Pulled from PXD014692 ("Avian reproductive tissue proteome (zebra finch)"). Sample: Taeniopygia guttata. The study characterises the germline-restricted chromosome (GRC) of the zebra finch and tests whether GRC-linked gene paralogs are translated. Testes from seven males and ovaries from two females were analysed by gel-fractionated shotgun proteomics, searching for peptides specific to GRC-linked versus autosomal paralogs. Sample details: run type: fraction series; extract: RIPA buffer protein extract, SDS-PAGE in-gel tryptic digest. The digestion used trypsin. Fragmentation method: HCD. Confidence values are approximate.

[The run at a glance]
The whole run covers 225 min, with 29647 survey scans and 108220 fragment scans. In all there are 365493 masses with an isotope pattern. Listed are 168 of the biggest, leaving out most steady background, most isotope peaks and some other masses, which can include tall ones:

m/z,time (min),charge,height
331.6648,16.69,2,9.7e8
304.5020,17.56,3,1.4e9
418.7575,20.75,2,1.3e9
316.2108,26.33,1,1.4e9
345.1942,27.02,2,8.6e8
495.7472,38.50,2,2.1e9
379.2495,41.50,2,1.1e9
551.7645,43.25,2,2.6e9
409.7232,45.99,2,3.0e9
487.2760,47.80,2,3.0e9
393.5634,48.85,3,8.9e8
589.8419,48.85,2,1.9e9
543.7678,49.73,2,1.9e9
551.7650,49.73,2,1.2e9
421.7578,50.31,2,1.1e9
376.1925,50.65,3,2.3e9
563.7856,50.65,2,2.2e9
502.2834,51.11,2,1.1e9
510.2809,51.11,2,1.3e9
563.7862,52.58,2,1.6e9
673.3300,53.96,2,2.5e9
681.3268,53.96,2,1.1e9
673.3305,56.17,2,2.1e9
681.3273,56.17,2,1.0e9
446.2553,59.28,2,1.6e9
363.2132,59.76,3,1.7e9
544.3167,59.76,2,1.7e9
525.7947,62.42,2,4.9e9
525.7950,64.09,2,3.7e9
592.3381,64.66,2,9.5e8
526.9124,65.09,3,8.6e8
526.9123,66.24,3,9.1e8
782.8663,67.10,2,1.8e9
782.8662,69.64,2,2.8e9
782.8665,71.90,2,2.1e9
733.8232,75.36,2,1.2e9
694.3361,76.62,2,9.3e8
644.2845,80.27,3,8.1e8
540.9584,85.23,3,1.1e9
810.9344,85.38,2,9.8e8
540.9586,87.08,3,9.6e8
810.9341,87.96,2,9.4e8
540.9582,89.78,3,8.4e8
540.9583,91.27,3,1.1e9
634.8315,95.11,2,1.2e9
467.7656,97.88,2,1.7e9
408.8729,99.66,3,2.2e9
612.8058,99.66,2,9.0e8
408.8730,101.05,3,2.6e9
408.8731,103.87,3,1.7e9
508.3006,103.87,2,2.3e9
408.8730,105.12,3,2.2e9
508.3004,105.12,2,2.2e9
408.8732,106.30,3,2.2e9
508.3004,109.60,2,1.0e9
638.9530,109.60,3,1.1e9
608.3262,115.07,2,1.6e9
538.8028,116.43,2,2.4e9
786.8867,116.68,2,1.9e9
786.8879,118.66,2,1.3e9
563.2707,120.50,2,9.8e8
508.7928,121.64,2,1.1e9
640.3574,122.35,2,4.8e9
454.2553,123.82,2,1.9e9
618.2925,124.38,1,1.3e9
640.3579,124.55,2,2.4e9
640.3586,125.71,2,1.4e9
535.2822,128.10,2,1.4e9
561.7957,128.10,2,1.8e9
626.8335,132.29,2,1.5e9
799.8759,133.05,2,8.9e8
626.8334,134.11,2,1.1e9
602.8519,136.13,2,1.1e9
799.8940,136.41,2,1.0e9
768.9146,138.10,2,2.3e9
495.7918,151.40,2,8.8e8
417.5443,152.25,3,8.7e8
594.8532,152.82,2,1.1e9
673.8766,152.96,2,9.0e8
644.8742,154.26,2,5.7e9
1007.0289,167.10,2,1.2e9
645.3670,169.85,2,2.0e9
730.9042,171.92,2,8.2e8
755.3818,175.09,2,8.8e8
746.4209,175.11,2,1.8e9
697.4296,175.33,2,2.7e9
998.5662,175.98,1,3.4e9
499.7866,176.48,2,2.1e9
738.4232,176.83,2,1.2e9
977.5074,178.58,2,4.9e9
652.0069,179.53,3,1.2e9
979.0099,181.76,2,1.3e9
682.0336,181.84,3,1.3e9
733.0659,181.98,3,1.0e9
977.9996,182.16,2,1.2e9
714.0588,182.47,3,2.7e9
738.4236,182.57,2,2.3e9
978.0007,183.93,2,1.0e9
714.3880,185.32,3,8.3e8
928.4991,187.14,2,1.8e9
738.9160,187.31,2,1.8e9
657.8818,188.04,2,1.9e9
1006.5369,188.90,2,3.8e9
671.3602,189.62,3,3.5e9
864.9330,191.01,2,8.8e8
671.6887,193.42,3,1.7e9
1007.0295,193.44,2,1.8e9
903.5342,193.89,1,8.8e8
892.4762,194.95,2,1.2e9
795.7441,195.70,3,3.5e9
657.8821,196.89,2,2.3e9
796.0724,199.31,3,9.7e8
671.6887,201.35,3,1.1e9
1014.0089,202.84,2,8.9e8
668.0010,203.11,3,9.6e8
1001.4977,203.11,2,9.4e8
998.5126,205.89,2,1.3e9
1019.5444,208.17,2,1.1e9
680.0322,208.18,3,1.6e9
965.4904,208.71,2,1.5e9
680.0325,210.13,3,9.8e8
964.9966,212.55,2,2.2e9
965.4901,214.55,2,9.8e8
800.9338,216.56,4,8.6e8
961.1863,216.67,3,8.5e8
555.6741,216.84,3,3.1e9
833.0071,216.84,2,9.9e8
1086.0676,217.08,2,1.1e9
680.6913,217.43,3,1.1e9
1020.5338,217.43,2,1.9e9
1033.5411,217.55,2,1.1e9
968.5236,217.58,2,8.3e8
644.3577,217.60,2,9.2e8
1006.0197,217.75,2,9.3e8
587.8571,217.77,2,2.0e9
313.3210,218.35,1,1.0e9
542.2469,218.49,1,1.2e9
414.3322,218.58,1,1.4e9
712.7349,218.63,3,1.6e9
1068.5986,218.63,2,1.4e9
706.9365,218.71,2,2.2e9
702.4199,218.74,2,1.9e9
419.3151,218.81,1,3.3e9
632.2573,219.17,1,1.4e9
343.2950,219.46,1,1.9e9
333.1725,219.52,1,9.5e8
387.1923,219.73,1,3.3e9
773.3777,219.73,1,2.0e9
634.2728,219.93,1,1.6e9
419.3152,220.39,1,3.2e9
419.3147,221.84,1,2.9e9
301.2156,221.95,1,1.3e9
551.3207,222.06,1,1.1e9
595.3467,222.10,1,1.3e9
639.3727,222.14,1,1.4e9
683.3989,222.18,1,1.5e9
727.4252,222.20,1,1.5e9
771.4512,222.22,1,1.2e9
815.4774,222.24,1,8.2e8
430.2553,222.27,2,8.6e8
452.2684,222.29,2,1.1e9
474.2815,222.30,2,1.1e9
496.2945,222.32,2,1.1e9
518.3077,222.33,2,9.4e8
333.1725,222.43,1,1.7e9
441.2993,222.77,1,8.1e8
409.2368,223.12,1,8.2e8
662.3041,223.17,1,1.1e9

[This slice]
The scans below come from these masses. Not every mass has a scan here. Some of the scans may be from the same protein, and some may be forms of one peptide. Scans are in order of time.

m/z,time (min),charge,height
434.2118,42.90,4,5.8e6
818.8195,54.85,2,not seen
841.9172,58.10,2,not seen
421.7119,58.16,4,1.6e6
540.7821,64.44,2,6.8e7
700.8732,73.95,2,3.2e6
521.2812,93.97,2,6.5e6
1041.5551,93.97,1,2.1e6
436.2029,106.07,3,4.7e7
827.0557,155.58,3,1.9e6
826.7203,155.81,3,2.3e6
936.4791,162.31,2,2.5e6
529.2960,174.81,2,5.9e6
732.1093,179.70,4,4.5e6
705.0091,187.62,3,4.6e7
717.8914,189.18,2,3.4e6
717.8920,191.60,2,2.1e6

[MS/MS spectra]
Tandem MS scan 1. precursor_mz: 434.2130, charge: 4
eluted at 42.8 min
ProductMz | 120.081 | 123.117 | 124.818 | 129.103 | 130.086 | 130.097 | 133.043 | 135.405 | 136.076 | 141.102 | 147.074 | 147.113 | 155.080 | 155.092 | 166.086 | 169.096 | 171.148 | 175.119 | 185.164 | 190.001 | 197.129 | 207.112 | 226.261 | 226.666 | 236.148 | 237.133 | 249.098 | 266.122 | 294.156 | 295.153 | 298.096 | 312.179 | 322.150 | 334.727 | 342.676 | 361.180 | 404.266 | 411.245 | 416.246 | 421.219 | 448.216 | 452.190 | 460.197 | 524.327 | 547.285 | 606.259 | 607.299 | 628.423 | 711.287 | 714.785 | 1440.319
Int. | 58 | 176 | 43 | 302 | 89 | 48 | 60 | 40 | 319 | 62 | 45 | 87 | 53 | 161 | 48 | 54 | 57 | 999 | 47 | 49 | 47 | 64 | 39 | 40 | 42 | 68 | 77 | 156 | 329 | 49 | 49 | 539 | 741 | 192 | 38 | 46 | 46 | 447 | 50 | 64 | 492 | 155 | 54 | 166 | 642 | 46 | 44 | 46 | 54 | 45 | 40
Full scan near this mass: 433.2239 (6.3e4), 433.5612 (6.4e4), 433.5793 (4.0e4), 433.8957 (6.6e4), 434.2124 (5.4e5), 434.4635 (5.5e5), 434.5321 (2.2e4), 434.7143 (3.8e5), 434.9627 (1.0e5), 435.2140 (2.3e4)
Proposed sequence: HQADVC(cam)HAYQIVHR
Conf.: high
Close rivals: nothing close
Protein: Legumain (LGMN, A0A674GR45)
Explained peaks:
ion	m/z
y1	175.119
y2	312.179
y3	411.245
y4	524.327
b2	266.122
b4	452.190
b6	711.287
b8++	460.197
y2-NH3	295.153
b2-NH3	249.098
imm(C(cam))	133.043
imm(Y)	136.076

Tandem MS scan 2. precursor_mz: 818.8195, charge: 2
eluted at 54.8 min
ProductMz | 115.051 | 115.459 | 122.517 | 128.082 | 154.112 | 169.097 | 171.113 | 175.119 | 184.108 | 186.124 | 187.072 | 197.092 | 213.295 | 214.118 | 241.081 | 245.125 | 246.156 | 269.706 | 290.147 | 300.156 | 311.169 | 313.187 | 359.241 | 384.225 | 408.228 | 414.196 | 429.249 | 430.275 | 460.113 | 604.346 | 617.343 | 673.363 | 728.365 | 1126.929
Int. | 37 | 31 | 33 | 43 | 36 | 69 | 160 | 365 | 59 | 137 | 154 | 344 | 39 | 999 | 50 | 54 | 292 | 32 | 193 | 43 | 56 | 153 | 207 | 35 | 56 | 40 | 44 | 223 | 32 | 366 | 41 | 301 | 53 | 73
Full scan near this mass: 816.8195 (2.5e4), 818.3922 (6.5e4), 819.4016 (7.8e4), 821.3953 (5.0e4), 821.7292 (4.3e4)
Proposed sequence: no peptide assigned

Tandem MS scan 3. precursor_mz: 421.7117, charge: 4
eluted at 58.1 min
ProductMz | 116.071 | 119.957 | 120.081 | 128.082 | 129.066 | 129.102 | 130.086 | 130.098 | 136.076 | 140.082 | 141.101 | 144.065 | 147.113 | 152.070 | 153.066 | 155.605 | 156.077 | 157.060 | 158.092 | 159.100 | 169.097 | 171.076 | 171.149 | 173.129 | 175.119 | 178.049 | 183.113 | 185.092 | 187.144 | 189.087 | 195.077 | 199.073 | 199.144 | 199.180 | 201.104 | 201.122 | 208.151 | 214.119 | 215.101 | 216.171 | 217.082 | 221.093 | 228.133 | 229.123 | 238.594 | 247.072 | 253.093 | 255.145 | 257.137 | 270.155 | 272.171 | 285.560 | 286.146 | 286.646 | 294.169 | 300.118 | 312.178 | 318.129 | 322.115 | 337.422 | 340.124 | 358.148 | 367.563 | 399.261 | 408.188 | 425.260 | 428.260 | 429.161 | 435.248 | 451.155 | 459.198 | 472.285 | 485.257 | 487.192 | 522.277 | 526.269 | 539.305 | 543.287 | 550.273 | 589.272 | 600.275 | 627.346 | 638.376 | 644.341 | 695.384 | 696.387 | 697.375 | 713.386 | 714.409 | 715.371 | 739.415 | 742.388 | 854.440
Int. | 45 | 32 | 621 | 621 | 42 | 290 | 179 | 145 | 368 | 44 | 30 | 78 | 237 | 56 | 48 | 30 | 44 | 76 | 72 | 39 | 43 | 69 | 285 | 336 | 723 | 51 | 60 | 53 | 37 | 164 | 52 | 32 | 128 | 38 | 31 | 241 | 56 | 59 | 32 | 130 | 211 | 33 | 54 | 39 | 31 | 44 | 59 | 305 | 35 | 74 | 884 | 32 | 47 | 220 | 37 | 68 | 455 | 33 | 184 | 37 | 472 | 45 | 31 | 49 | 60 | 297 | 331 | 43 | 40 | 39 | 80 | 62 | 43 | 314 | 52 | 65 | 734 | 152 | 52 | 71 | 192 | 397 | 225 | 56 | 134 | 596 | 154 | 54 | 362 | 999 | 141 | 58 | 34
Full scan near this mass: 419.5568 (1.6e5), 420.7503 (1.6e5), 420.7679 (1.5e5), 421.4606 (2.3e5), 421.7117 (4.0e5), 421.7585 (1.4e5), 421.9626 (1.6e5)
Proposed sequence: SDHFIQTDTVNLHR via the M+1 peak
Conf.: high
Close rivals: nothing close
Protein: small monomeric GTPase (RAB9A, A0A674GWZ4)
Explained peaks:
ion	m/z
y1	175.119
y2	312.178
y3	425.260
y4	539.305
y4++	270.155
y5	638.376
y6	739.415
y7	854.440
b3	340.124
b4	487.192
b5	600.275
y1-NH3	158.092
y2-H2O	294.169
y4-NH3	522.277
b3-H2O	322.115
a4	459.198
int TDT-H2O	300.118
int TDT	318.129
imm(F)	120.081

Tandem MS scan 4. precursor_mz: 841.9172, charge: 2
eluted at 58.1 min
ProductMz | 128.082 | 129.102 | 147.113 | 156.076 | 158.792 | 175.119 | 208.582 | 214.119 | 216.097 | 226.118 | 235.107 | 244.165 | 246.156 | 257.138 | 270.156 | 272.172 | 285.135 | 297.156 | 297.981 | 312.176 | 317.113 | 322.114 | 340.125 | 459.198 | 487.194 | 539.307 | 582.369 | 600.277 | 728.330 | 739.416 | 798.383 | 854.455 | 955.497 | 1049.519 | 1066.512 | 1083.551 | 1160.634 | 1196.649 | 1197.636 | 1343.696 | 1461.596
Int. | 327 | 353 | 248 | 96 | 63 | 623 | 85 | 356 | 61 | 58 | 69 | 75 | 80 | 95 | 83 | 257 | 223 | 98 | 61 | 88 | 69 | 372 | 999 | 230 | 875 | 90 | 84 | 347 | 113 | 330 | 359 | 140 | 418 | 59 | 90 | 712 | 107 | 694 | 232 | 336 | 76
Proposed sequence: SDHFIQTDTVNLHR
Conf.: high
Close rivals: nothing close
Protein: small monomeric GTPase (RAB9A, A0A674GWZ4)
Explained peaks:
ion	m/z
y1	175.119
y2	312.176
y4	539.307
y6	739.416
y7	854.455
y8	955.497
y9	1083.551
y10	1196.649
y11	1343.696
b3	340.125
b4	487.194
b5	600.277
b6	728.330
y9-NH3	1066.512
b3-H2O	322.114
a4	459.198
int VN	214.119
int HF-CO	257.138
int HF	285.135

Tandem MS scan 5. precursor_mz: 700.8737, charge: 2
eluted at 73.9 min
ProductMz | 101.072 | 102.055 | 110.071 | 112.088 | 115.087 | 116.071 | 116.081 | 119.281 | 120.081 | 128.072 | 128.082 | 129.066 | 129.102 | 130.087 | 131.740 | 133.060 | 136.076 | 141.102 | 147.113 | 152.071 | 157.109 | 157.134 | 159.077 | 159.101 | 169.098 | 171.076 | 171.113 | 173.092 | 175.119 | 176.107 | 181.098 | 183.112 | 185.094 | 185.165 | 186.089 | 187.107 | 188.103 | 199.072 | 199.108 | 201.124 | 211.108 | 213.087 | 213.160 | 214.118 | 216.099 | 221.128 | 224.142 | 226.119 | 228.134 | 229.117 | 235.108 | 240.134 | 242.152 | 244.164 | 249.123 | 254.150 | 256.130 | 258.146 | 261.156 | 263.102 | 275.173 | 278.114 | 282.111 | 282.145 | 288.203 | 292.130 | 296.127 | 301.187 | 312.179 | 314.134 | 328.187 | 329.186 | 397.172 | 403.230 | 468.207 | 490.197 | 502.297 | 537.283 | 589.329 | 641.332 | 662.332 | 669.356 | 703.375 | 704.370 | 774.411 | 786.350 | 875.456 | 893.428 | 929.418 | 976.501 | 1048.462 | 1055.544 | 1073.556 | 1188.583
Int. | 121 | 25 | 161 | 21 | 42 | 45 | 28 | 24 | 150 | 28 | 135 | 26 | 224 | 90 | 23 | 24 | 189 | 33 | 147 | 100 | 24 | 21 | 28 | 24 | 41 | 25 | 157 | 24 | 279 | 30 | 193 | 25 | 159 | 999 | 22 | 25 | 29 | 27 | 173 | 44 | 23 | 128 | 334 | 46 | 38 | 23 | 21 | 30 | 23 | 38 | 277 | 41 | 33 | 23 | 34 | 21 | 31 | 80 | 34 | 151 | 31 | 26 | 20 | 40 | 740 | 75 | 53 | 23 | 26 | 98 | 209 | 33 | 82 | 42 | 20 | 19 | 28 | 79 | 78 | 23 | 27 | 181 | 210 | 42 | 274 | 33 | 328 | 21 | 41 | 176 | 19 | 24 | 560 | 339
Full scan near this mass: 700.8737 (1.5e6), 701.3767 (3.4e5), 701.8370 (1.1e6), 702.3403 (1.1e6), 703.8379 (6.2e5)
Proposed sequence: VIDPTTANSVDLR
Conf.: high
Close rivals: nothing close
Protein: T-complex protein 1 subunit delta (CCT4, H0Z7Y2)
Explained peaks:
ion	m/z
y1	175.119
y2	288.203
y3	403.230
y4	502.297
y5	589.329
y6	703.375
y7	774.411
y8	875.456
y9	976.501
y10	1073.556
y10++	537.283
y11	1188.583
b2	213.160
b3	328.187
y1-H2O	157.109
y10-H2O	1055.544
a2	185.165
int SV-H2O	169.098
int PT-CO	171.113
int TA	173.092
int PT-H2O	181.098
int DP-CO	185.094
int AN	186.089
int SV	187.107
int PT	199.108
int ID-CO	201.124
int DP	213.087
int ID	229.117
int DPT	314.134
imm(R-NH3)	112.088

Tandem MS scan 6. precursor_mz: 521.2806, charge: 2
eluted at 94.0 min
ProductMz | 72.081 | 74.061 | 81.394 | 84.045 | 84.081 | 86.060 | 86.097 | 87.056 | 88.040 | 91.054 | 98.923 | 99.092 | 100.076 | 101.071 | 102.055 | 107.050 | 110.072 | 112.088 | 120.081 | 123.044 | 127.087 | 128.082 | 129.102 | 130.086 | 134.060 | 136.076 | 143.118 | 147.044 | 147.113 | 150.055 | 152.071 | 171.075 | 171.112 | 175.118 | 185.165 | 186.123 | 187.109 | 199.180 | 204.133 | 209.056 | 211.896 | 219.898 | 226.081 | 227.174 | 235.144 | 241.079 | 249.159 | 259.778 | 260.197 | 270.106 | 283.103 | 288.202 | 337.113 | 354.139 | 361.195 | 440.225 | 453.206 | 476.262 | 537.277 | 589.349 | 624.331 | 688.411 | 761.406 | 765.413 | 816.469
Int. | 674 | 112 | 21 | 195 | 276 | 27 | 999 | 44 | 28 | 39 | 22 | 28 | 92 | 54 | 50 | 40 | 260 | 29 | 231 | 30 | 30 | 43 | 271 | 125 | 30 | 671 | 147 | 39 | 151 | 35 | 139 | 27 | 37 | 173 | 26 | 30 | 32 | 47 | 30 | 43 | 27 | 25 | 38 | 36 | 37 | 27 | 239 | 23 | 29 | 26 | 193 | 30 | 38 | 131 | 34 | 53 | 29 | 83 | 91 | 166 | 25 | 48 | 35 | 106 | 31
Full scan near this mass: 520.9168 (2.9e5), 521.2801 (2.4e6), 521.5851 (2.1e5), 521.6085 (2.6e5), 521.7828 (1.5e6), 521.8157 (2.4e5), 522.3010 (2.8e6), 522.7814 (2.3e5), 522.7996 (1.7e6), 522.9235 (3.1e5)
Proposed sequence: (pyro)-QNGAVIMAVR
Conf.: high
Close rivals: nothing close
Protein: Uncharacterized protein (B5G355)
Explained peaks:
ion	m/z
y1	175.118
y4	476.262
y5	589.349
y6	688.411
y8	816.469
b2	226.081
b3	283.103
b4	354.139
b5	453.206
b2-NH3	209.056
b4-NH3	337.113
a1	84.045
int AV-CO	143.118
int AV	171.112
imm(V)	72.081
imm(L/I)	86.097
imm(N)	87.056
imm(Q)	101.071
imm(R-NH3)	112.088

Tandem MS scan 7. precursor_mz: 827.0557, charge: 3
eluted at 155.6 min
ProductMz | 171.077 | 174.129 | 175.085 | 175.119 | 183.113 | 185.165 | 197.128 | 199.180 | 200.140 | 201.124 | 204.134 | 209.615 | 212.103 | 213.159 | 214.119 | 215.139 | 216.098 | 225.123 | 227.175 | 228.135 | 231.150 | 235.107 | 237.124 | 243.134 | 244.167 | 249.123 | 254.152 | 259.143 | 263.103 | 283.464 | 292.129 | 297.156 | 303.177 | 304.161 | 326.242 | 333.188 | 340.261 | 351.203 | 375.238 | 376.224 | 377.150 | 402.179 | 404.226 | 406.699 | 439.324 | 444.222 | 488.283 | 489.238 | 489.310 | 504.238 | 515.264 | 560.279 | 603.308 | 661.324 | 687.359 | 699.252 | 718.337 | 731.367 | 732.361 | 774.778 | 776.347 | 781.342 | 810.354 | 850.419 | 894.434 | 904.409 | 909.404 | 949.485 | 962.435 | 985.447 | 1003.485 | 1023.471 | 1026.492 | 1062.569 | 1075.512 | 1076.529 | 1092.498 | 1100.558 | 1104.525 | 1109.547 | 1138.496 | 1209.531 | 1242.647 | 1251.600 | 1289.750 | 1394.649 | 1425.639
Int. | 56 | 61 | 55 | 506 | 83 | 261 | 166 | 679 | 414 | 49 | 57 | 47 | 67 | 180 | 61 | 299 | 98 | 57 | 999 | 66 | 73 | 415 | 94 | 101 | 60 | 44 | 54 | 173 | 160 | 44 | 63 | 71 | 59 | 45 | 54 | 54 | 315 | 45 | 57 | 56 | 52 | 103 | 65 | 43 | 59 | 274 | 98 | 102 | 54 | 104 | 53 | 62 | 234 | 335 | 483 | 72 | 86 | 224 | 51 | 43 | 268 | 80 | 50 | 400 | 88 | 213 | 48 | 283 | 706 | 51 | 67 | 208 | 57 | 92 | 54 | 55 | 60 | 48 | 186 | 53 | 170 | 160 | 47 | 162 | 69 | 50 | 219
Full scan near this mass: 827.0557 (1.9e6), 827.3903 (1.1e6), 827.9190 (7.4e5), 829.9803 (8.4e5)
Proposed sequence: ELEVDGHFVTM(ox)QIWDTAGQER via the M+2 peak
Conf.: high
Close rivals: nothing close
Protein: small monomeric GTPase (RAB9A, A0A674GWZ4)
Explained peaks:
ion	m/z
y1	175.119
y2	304.161
y4	489.238
y5	560.279
y6	661.324
y7	776.347
y8	962.435
y9	1075.512
b2	243.134
b9	1026.492
b18++	1023.471
b2-H2O	225.123
b8-H2O	909.404
b10-H2O	1109.547
a2	215.139
int TM(ox)Q	377.150

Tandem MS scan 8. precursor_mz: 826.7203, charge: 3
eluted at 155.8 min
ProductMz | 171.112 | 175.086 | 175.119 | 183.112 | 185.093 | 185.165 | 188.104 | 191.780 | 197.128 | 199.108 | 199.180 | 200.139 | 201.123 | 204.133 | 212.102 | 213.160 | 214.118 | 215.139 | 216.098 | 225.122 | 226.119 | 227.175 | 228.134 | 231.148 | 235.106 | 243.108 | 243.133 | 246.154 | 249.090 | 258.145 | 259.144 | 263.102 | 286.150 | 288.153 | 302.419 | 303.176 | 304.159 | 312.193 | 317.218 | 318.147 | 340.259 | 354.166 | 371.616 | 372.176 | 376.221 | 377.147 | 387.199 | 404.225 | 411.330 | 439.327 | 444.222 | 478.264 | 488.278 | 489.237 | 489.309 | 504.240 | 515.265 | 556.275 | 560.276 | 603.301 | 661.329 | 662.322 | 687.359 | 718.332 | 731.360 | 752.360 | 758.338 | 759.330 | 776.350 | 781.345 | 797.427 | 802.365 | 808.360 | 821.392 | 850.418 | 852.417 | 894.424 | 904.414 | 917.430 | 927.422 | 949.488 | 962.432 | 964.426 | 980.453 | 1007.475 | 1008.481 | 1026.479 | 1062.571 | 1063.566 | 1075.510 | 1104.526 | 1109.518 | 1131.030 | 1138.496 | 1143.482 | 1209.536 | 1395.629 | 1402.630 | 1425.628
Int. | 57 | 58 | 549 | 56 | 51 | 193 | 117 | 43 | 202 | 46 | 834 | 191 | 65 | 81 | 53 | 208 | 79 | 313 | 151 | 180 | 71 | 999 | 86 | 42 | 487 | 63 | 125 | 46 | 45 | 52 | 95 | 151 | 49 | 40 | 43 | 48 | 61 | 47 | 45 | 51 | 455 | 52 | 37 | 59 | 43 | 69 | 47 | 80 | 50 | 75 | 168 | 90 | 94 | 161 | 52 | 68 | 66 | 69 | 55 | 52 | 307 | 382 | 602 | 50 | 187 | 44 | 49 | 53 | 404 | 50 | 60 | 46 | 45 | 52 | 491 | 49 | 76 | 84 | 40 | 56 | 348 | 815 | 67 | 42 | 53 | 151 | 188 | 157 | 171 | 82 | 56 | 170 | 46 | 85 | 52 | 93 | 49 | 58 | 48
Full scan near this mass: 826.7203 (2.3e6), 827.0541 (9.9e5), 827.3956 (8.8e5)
Proposed sequence: ELEVDGHFVTM(ox)QIWDTAGQER via the M+1 peak
Conf.: high
Close rivals: nothing close
Protein: small monomeric GTPase (RAB9A, A0A674GWZ4)
Explained peaks:
ion	m/z
y1	175.119
y2	304.159
y4	489.237
y5	560.276
y6	661.329
y7	776.350
y8	962.432
y9	1075.510
b2	243.133
b3	372.176
b8	927.422
b9	1026.479
b12	1402.630
y2-H2O	286.150
y7-H2O	758.338
y7-NH3	759.330
b2-H2O	225.122
b3-H2O	354.166
b9-H2O	1008.481
b10-H2O	1109.518
a2	215.139
int TM(ox)Q	377.147

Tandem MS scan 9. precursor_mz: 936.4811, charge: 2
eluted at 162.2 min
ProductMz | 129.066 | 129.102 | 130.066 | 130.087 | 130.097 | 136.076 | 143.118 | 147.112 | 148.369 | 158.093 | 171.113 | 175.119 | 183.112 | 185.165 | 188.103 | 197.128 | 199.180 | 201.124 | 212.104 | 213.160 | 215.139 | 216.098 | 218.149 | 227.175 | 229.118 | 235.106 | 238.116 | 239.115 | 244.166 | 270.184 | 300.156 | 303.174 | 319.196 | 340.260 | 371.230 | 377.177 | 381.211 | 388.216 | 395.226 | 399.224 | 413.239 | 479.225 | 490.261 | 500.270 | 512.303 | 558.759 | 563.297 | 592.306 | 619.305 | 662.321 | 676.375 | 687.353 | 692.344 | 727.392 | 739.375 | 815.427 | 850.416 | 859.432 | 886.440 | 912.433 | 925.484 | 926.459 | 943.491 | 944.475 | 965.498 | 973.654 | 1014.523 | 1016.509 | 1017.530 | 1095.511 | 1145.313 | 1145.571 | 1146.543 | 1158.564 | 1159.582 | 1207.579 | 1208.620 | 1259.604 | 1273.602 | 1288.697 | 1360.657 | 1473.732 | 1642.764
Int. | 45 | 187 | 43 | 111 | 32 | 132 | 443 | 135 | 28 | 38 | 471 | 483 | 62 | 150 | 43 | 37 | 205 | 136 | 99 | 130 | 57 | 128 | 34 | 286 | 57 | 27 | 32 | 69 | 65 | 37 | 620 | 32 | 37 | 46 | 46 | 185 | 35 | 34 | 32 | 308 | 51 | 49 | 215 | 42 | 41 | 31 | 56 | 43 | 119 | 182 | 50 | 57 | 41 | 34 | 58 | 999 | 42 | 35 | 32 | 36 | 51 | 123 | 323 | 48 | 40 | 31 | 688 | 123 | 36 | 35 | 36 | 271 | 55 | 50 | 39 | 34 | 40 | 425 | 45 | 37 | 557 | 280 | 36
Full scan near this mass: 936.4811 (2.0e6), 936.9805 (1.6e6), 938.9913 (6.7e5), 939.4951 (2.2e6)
Proposed sequence: GIEVLTNMAQPVELSDR
Conf.: high
Close rivals: nothing close
Protein: T-complex protein 1 subunit delta (CCT4, H0Z7Y2)
Explained peaks:
ion	m/z
y1	175.119
y3	377.177
y4	490.261
y5	619.305
y7	815.427
y8	943.491
y9	1014.523
y10	1145.571
y11	1259.604
y12	1360.657
y13	1473.732
b2	171.113
b3	300.156
b4	399.224
b5	512.303
b7	727.392
y1-NH3	158.093
y8-H2O	925.484
y8-NH3	926.459
b4-H2O	381.211
a2	143.118
a4	371.230
int LS-H2O	183.112
int VL-CO	185.165
int TN-CO	188.103
int PV	197.128
int LS	201.124
int VL	213.160
int LT	215.139
int TN	216.098
int EV	229.118

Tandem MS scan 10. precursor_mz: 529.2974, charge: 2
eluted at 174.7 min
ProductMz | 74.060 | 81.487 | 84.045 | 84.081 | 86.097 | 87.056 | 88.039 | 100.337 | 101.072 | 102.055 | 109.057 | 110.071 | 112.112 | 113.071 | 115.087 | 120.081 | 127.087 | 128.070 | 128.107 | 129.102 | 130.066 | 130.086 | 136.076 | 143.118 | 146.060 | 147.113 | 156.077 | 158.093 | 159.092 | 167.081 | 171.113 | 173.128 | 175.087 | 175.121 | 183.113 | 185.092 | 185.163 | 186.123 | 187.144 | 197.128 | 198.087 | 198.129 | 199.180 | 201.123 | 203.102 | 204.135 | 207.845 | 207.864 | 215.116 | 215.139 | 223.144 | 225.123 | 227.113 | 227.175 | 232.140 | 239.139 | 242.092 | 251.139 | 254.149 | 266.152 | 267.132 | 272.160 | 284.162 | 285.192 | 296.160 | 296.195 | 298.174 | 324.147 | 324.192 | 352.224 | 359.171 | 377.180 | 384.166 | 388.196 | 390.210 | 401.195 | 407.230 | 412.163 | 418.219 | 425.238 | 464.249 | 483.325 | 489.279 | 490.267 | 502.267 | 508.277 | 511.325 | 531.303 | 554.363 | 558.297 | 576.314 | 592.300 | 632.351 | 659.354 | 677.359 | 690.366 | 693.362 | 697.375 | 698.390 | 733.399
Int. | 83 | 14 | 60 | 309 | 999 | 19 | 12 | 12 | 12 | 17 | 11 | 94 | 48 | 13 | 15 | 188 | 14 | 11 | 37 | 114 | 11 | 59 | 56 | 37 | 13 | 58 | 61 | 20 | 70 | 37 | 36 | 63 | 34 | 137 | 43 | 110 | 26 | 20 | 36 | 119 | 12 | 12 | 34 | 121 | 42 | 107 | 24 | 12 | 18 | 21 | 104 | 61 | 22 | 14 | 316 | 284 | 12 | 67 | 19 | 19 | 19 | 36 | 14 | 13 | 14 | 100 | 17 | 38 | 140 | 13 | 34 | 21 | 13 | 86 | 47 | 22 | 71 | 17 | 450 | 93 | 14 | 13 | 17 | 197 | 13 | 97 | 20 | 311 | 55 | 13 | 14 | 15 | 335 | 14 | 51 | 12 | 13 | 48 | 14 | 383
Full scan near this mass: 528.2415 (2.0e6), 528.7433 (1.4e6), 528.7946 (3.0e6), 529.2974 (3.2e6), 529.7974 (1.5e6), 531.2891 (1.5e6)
Proposed sequence: no reliable match

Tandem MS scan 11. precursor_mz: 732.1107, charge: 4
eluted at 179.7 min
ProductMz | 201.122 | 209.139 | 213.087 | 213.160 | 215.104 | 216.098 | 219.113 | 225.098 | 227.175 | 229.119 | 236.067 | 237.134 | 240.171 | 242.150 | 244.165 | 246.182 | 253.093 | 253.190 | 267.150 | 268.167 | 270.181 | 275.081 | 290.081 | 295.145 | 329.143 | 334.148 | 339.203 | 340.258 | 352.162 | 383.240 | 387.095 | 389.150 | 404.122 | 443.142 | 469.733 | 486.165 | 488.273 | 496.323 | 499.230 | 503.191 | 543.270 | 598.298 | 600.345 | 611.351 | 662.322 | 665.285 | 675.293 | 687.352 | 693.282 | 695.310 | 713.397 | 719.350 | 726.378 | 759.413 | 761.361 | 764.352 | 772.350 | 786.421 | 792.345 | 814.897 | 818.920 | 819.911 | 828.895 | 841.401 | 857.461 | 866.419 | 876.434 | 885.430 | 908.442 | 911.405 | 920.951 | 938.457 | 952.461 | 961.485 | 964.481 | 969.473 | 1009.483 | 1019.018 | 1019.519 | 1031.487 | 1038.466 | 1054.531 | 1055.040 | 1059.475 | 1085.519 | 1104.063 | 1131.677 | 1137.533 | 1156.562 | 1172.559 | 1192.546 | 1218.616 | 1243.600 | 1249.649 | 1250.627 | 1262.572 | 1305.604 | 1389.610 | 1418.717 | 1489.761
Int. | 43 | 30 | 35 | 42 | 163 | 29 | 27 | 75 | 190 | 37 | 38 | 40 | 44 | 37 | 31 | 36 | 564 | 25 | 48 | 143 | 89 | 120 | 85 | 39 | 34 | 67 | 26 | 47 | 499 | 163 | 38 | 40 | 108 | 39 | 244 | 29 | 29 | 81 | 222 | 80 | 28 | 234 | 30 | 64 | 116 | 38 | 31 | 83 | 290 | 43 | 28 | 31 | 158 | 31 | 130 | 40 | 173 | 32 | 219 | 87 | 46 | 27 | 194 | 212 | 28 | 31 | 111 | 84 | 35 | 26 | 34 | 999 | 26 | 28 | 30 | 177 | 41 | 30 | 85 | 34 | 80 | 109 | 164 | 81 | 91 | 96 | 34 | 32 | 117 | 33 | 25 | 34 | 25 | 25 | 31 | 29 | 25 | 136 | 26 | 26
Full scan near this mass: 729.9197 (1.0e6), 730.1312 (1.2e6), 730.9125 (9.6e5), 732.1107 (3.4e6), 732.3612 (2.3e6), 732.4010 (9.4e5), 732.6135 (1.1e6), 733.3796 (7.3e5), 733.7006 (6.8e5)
Proposed sequence: DHVFVYFTDHGAPGLLAFPDDDLHVK
Conf.: high
Close rivals: nothing close
Protein: Legumain (LGMN, A0A674GR45)
Explained peaks:
ion	m/z
y2	246.182
y3	383.240
y4	496.323
y5	611.351
y6	726.378
y7	841.401
y8	938.457
y8++	469.733
y9	1085.519
y9++	543.270
y10	1156.562
b2	253.093
b3	352.162
b4	499.230
b5	598.298
b6	761.361
b8	1009.483
b12	1389.610
b12++	695.310
b14++	772.350
b15++	828.895
b16++	885.430
b17++	920.951
b3-H2O	334.148
b16-H2O++	876.434
a2	225.098
int DL-CO	201.122
int HV-CO	209.139
int PD	213.087
int AF	219.113
int LL	227.175
int DL	229.119
int HV	237.134
int PGL	268.167
int APGL	339.203
int PDDD	443.142
int PDDDLH	693.282

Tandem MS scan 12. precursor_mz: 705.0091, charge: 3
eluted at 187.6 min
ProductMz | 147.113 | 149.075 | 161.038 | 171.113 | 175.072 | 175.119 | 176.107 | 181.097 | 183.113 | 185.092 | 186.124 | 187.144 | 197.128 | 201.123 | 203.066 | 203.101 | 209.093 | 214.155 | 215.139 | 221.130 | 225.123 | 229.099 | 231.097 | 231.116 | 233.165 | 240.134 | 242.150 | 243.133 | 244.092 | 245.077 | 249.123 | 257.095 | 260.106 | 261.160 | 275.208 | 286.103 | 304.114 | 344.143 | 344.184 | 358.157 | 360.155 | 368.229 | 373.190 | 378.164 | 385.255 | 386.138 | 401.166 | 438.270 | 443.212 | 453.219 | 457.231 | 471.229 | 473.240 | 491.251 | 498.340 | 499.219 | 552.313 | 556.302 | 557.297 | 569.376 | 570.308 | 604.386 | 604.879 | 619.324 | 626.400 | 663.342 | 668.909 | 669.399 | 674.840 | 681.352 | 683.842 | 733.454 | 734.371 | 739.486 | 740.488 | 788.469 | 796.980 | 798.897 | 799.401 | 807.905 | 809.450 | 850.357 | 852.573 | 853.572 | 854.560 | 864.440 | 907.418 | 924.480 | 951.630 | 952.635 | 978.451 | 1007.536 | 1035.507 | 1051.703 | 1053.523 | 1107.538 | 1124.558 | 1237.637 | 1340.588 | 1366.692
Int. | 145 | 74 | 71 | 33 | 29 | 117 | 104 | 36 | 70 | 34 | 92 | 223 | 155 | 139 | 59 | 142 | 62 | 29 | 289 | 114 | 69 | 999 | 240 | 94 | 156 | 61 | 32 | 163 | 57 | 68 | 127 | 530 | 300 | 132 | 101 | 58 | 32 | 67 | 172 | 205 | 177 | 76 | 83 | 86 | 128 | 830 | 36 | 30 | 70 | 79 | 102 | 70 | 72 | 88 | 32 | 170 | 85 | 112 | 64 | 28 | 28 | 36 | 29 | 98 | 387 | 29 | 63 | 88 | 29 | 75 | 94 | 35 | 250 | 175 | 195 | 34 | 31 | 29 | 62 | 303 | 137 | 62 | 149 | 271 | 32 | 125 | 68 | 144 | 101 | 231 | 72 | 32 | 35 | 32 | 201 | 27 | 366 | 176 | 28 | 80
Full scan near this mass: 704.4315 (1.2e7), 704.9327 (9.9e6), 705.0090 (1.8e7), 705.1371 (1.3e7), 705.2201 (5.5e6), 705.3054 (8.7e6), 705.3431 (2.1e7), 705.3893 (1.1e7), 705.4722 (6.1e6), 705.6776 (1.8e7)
Proposed sequence: no confident match

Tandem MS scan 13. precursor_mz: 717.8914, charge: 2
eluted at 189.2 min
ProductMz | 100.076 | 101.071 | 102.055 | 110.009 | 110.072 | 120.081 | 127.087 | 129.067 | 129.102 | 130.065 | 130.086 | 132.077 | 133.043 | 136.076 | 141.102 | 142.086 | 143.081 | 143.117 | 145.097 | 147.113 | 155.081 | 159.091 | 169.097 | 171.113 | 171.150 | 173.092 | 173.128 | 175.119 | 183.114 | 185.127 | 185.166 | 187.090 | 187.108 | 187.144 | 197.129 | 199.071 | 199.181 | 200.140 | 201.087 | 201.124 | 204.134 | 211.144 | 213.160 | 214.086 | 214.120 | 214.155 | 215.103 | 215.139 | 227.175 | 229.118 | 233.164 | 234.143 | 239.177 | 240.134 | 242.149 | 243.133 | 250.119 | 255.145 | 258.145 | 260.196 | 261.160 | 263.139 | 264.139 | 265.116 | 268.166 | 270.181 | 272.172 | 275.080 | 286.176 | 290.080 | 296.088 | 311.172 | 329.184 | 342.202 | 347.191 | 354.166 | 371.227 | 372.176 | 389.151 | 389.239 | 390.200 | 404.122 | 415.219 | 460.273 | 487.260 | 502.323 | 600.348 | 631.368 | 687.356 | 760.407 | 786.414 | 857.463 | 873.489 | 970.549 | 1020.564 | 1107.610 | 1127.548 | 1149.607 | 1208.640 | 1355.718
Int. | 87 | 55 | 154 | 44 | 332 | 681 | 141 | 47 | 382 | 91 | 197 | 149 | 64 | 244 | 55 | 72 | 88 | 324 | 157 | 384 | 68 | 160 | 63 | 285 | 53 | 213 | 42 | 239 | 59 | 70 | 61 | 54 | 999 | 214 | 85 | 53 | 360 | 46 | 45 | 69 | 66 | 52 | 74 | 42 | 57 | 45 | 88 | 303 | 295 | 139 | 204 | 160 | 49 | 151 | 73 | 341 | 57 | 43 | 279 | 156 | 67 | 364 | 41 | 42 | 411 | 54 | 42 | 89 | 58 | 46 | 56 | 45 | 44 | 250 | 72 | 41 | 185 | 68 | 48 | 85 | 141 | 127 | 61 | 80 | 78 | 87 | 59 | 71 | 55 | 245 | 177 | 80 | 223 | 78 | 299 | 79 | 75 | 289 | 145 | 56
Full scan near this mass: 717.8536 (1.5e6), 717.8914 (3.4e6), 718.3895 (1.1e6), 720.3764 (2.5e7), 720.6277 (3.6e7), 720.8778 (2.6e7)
Proposed sequence: ATLEFLEEIELK
Conf.: high
Close rivals: nothing close
Protein: Uncharacterized protein (B5G355)
Explained peaks:
ion	m/z
y1	147.113
y2	260.196
y3	389.239
y4	502.323
y5	631.368
y6	760.407
y7	873.489
y8	1020.564
y9	1149.607
b2	173.092
b3	286.176
b4	415.219
y1-H2O	129.102
y1-NH3	130.086
y3-H2O	371.227
b2-H2O	155.081
b3-H2O	268.166
b7-H2O	786.414
a2	145.097
int LEE-H2O	354.166
int LEE	372.176
int LEF	390.200
imm(E)	102.055
imm(F)	120.081

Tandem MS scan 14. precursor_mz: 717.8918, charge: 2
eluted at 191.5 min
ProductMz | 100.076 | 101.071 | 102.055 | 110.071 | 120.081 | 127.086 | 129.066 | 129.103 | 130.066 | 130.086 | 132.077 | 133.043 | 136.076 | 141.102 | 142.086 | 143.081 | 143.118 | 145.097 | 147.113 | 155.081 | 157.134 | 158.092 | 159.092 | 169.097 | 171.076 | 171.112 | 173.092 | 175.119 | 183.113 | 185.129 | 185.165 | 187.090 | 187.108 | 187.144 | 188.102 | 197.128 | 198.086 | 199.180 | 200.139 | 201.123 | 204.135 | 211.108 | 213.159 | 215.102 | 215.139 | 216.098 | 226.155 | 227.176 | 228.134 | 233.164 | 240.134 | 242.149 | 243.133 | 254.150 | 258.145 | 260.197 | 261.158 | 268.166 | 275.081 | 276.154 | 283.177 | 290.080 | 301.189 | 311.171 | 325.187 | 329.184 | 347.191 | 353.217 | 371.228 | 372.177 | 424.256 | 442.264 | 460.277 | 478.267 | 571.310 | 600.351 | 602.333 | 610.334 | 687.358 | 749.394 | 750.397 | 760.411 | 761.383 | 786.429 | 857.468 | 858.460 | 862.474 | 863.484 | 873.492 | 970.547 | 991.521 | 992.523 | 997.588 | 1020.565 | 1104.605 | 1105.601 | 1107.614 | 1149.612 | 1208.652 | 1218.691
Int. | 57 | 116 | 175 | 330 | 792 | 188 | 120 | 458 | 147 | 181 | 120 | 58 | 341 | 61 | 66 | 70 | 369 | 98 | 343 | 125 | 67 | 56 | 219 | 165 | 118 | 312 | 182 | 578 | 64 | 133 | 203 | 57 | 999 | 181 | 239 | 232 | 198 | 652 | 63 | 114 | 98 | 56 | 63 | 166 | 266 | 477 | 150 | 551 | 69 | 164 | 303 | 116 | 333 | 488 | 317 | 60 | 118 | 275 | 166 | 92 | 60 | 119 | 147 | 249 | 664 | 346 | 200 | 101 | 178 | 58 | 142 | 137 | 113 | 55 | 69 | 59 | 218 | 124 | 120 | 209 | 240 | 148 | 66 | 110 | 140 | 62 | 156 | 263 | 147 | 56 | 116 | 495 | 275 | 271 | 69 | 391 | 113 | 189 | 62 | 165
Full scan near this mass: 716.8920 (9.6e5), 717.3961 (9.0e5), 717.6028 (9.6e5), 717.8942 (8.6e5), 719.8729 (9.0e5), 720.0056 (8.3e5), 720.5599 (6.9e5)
Same precursor as scan 13, but 2 min later. Shared peaks include that scan's b2, y1, y2, y6, y7, y8 and y9.
Proposed sequence: ATLEFLEEIELK
Conf.: fairly high
Close rivals: nothing close
Protein: Uncharacterized protein (B5G355)
Explained peaks:
ion	m/z
y1	147.113
y2	260.197
y6	760.411
y7	873.492
y8	1020.565
y9	1149.612
b2	173.092
y1-H2O	129.103
y1-NH3	130.086
y3-H2O	371.228
b2-H2O	155.081
b3-H2O	268.166
a2	145.097
imm(E)	102.055
imm(F)	120.081
Likely interfering peptide: DVNC(cam)EVVAVSVDSHFTHLAWINTPR (4+, m/z 717.35): y1 175.119, b2 215.102, y5 600.351, y6 786.429, y7 857.468, y8 970.547, y9 1107.614, y10 1208.652

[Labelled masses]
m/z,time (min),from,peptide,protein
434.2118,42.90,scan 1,HQADVC(cam)HAYQIVHR,LGMN
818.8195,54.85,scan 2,unlabelled,-
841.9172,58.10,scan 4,SDHFIQTDTVNLHR,RAB9A
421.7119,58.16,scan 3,SDHFIQTDTVNLHR via the M+1 peak,RAB9A
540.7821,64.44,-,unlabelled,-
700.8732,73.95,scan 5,VIDPTTANSVDLR,CCT4
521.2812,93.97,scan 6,(pyro)-QNGAVIMAVR,Uncharacterized protein (B5G355)
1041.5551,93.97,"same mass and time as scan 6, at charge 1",(pyro)-QNGAVIMAVR,Uncharacterized protein (B5G355)
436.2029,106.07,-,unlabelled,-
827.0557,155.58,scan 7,ELEVDGHFVTM(ox)QIWDTAGQER via the M+2 peak,RAB9A
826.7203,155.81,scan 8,ELEVDGHFVTM(ox)QIWDTAGQER via the M+1 peak,RAB9A
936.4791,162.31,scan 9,GIEVLTNMAQPVELSDR,CCT4
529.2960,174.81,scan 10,unlabelled,-
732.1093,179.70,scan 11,DHVFVYFTDHGAPGLLAFPDDDLHVK,LGMN
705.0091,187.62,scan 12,unlabelled,-
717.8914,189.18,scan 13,ATLEFLEEIELK,Uncharacterized protein (B5G355)
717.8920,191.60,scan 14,ATLEFLEEIELK,Uncharacterized protein (B5G355)

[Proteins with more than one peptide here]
- Scans 1 and 11: 2 peptides of Legumain (LGMN, A0A674GR45). These scans cover residues 45-58 and 139-164 of its 431 residues.
- Scans 3, 4, 7 and 8: 2 peptides of small monomeric GTPase (RAB9A, A0A674GWZ4). These scans cover residues 48-68 and 179-192 of its 201 residues.
- Scans 5 and 9: 2 peptides of T-complex protein 1 subunit delta (CCT4, H0Z7Y2). These scans cover residues 141-157 and 191-203 of its 533 residues.
- Scans 6, 13 and 14: 2 peptides of Uncharacterized protein (B5G355). These scans cover residues 44-55 and 72-81 of its 84 residues.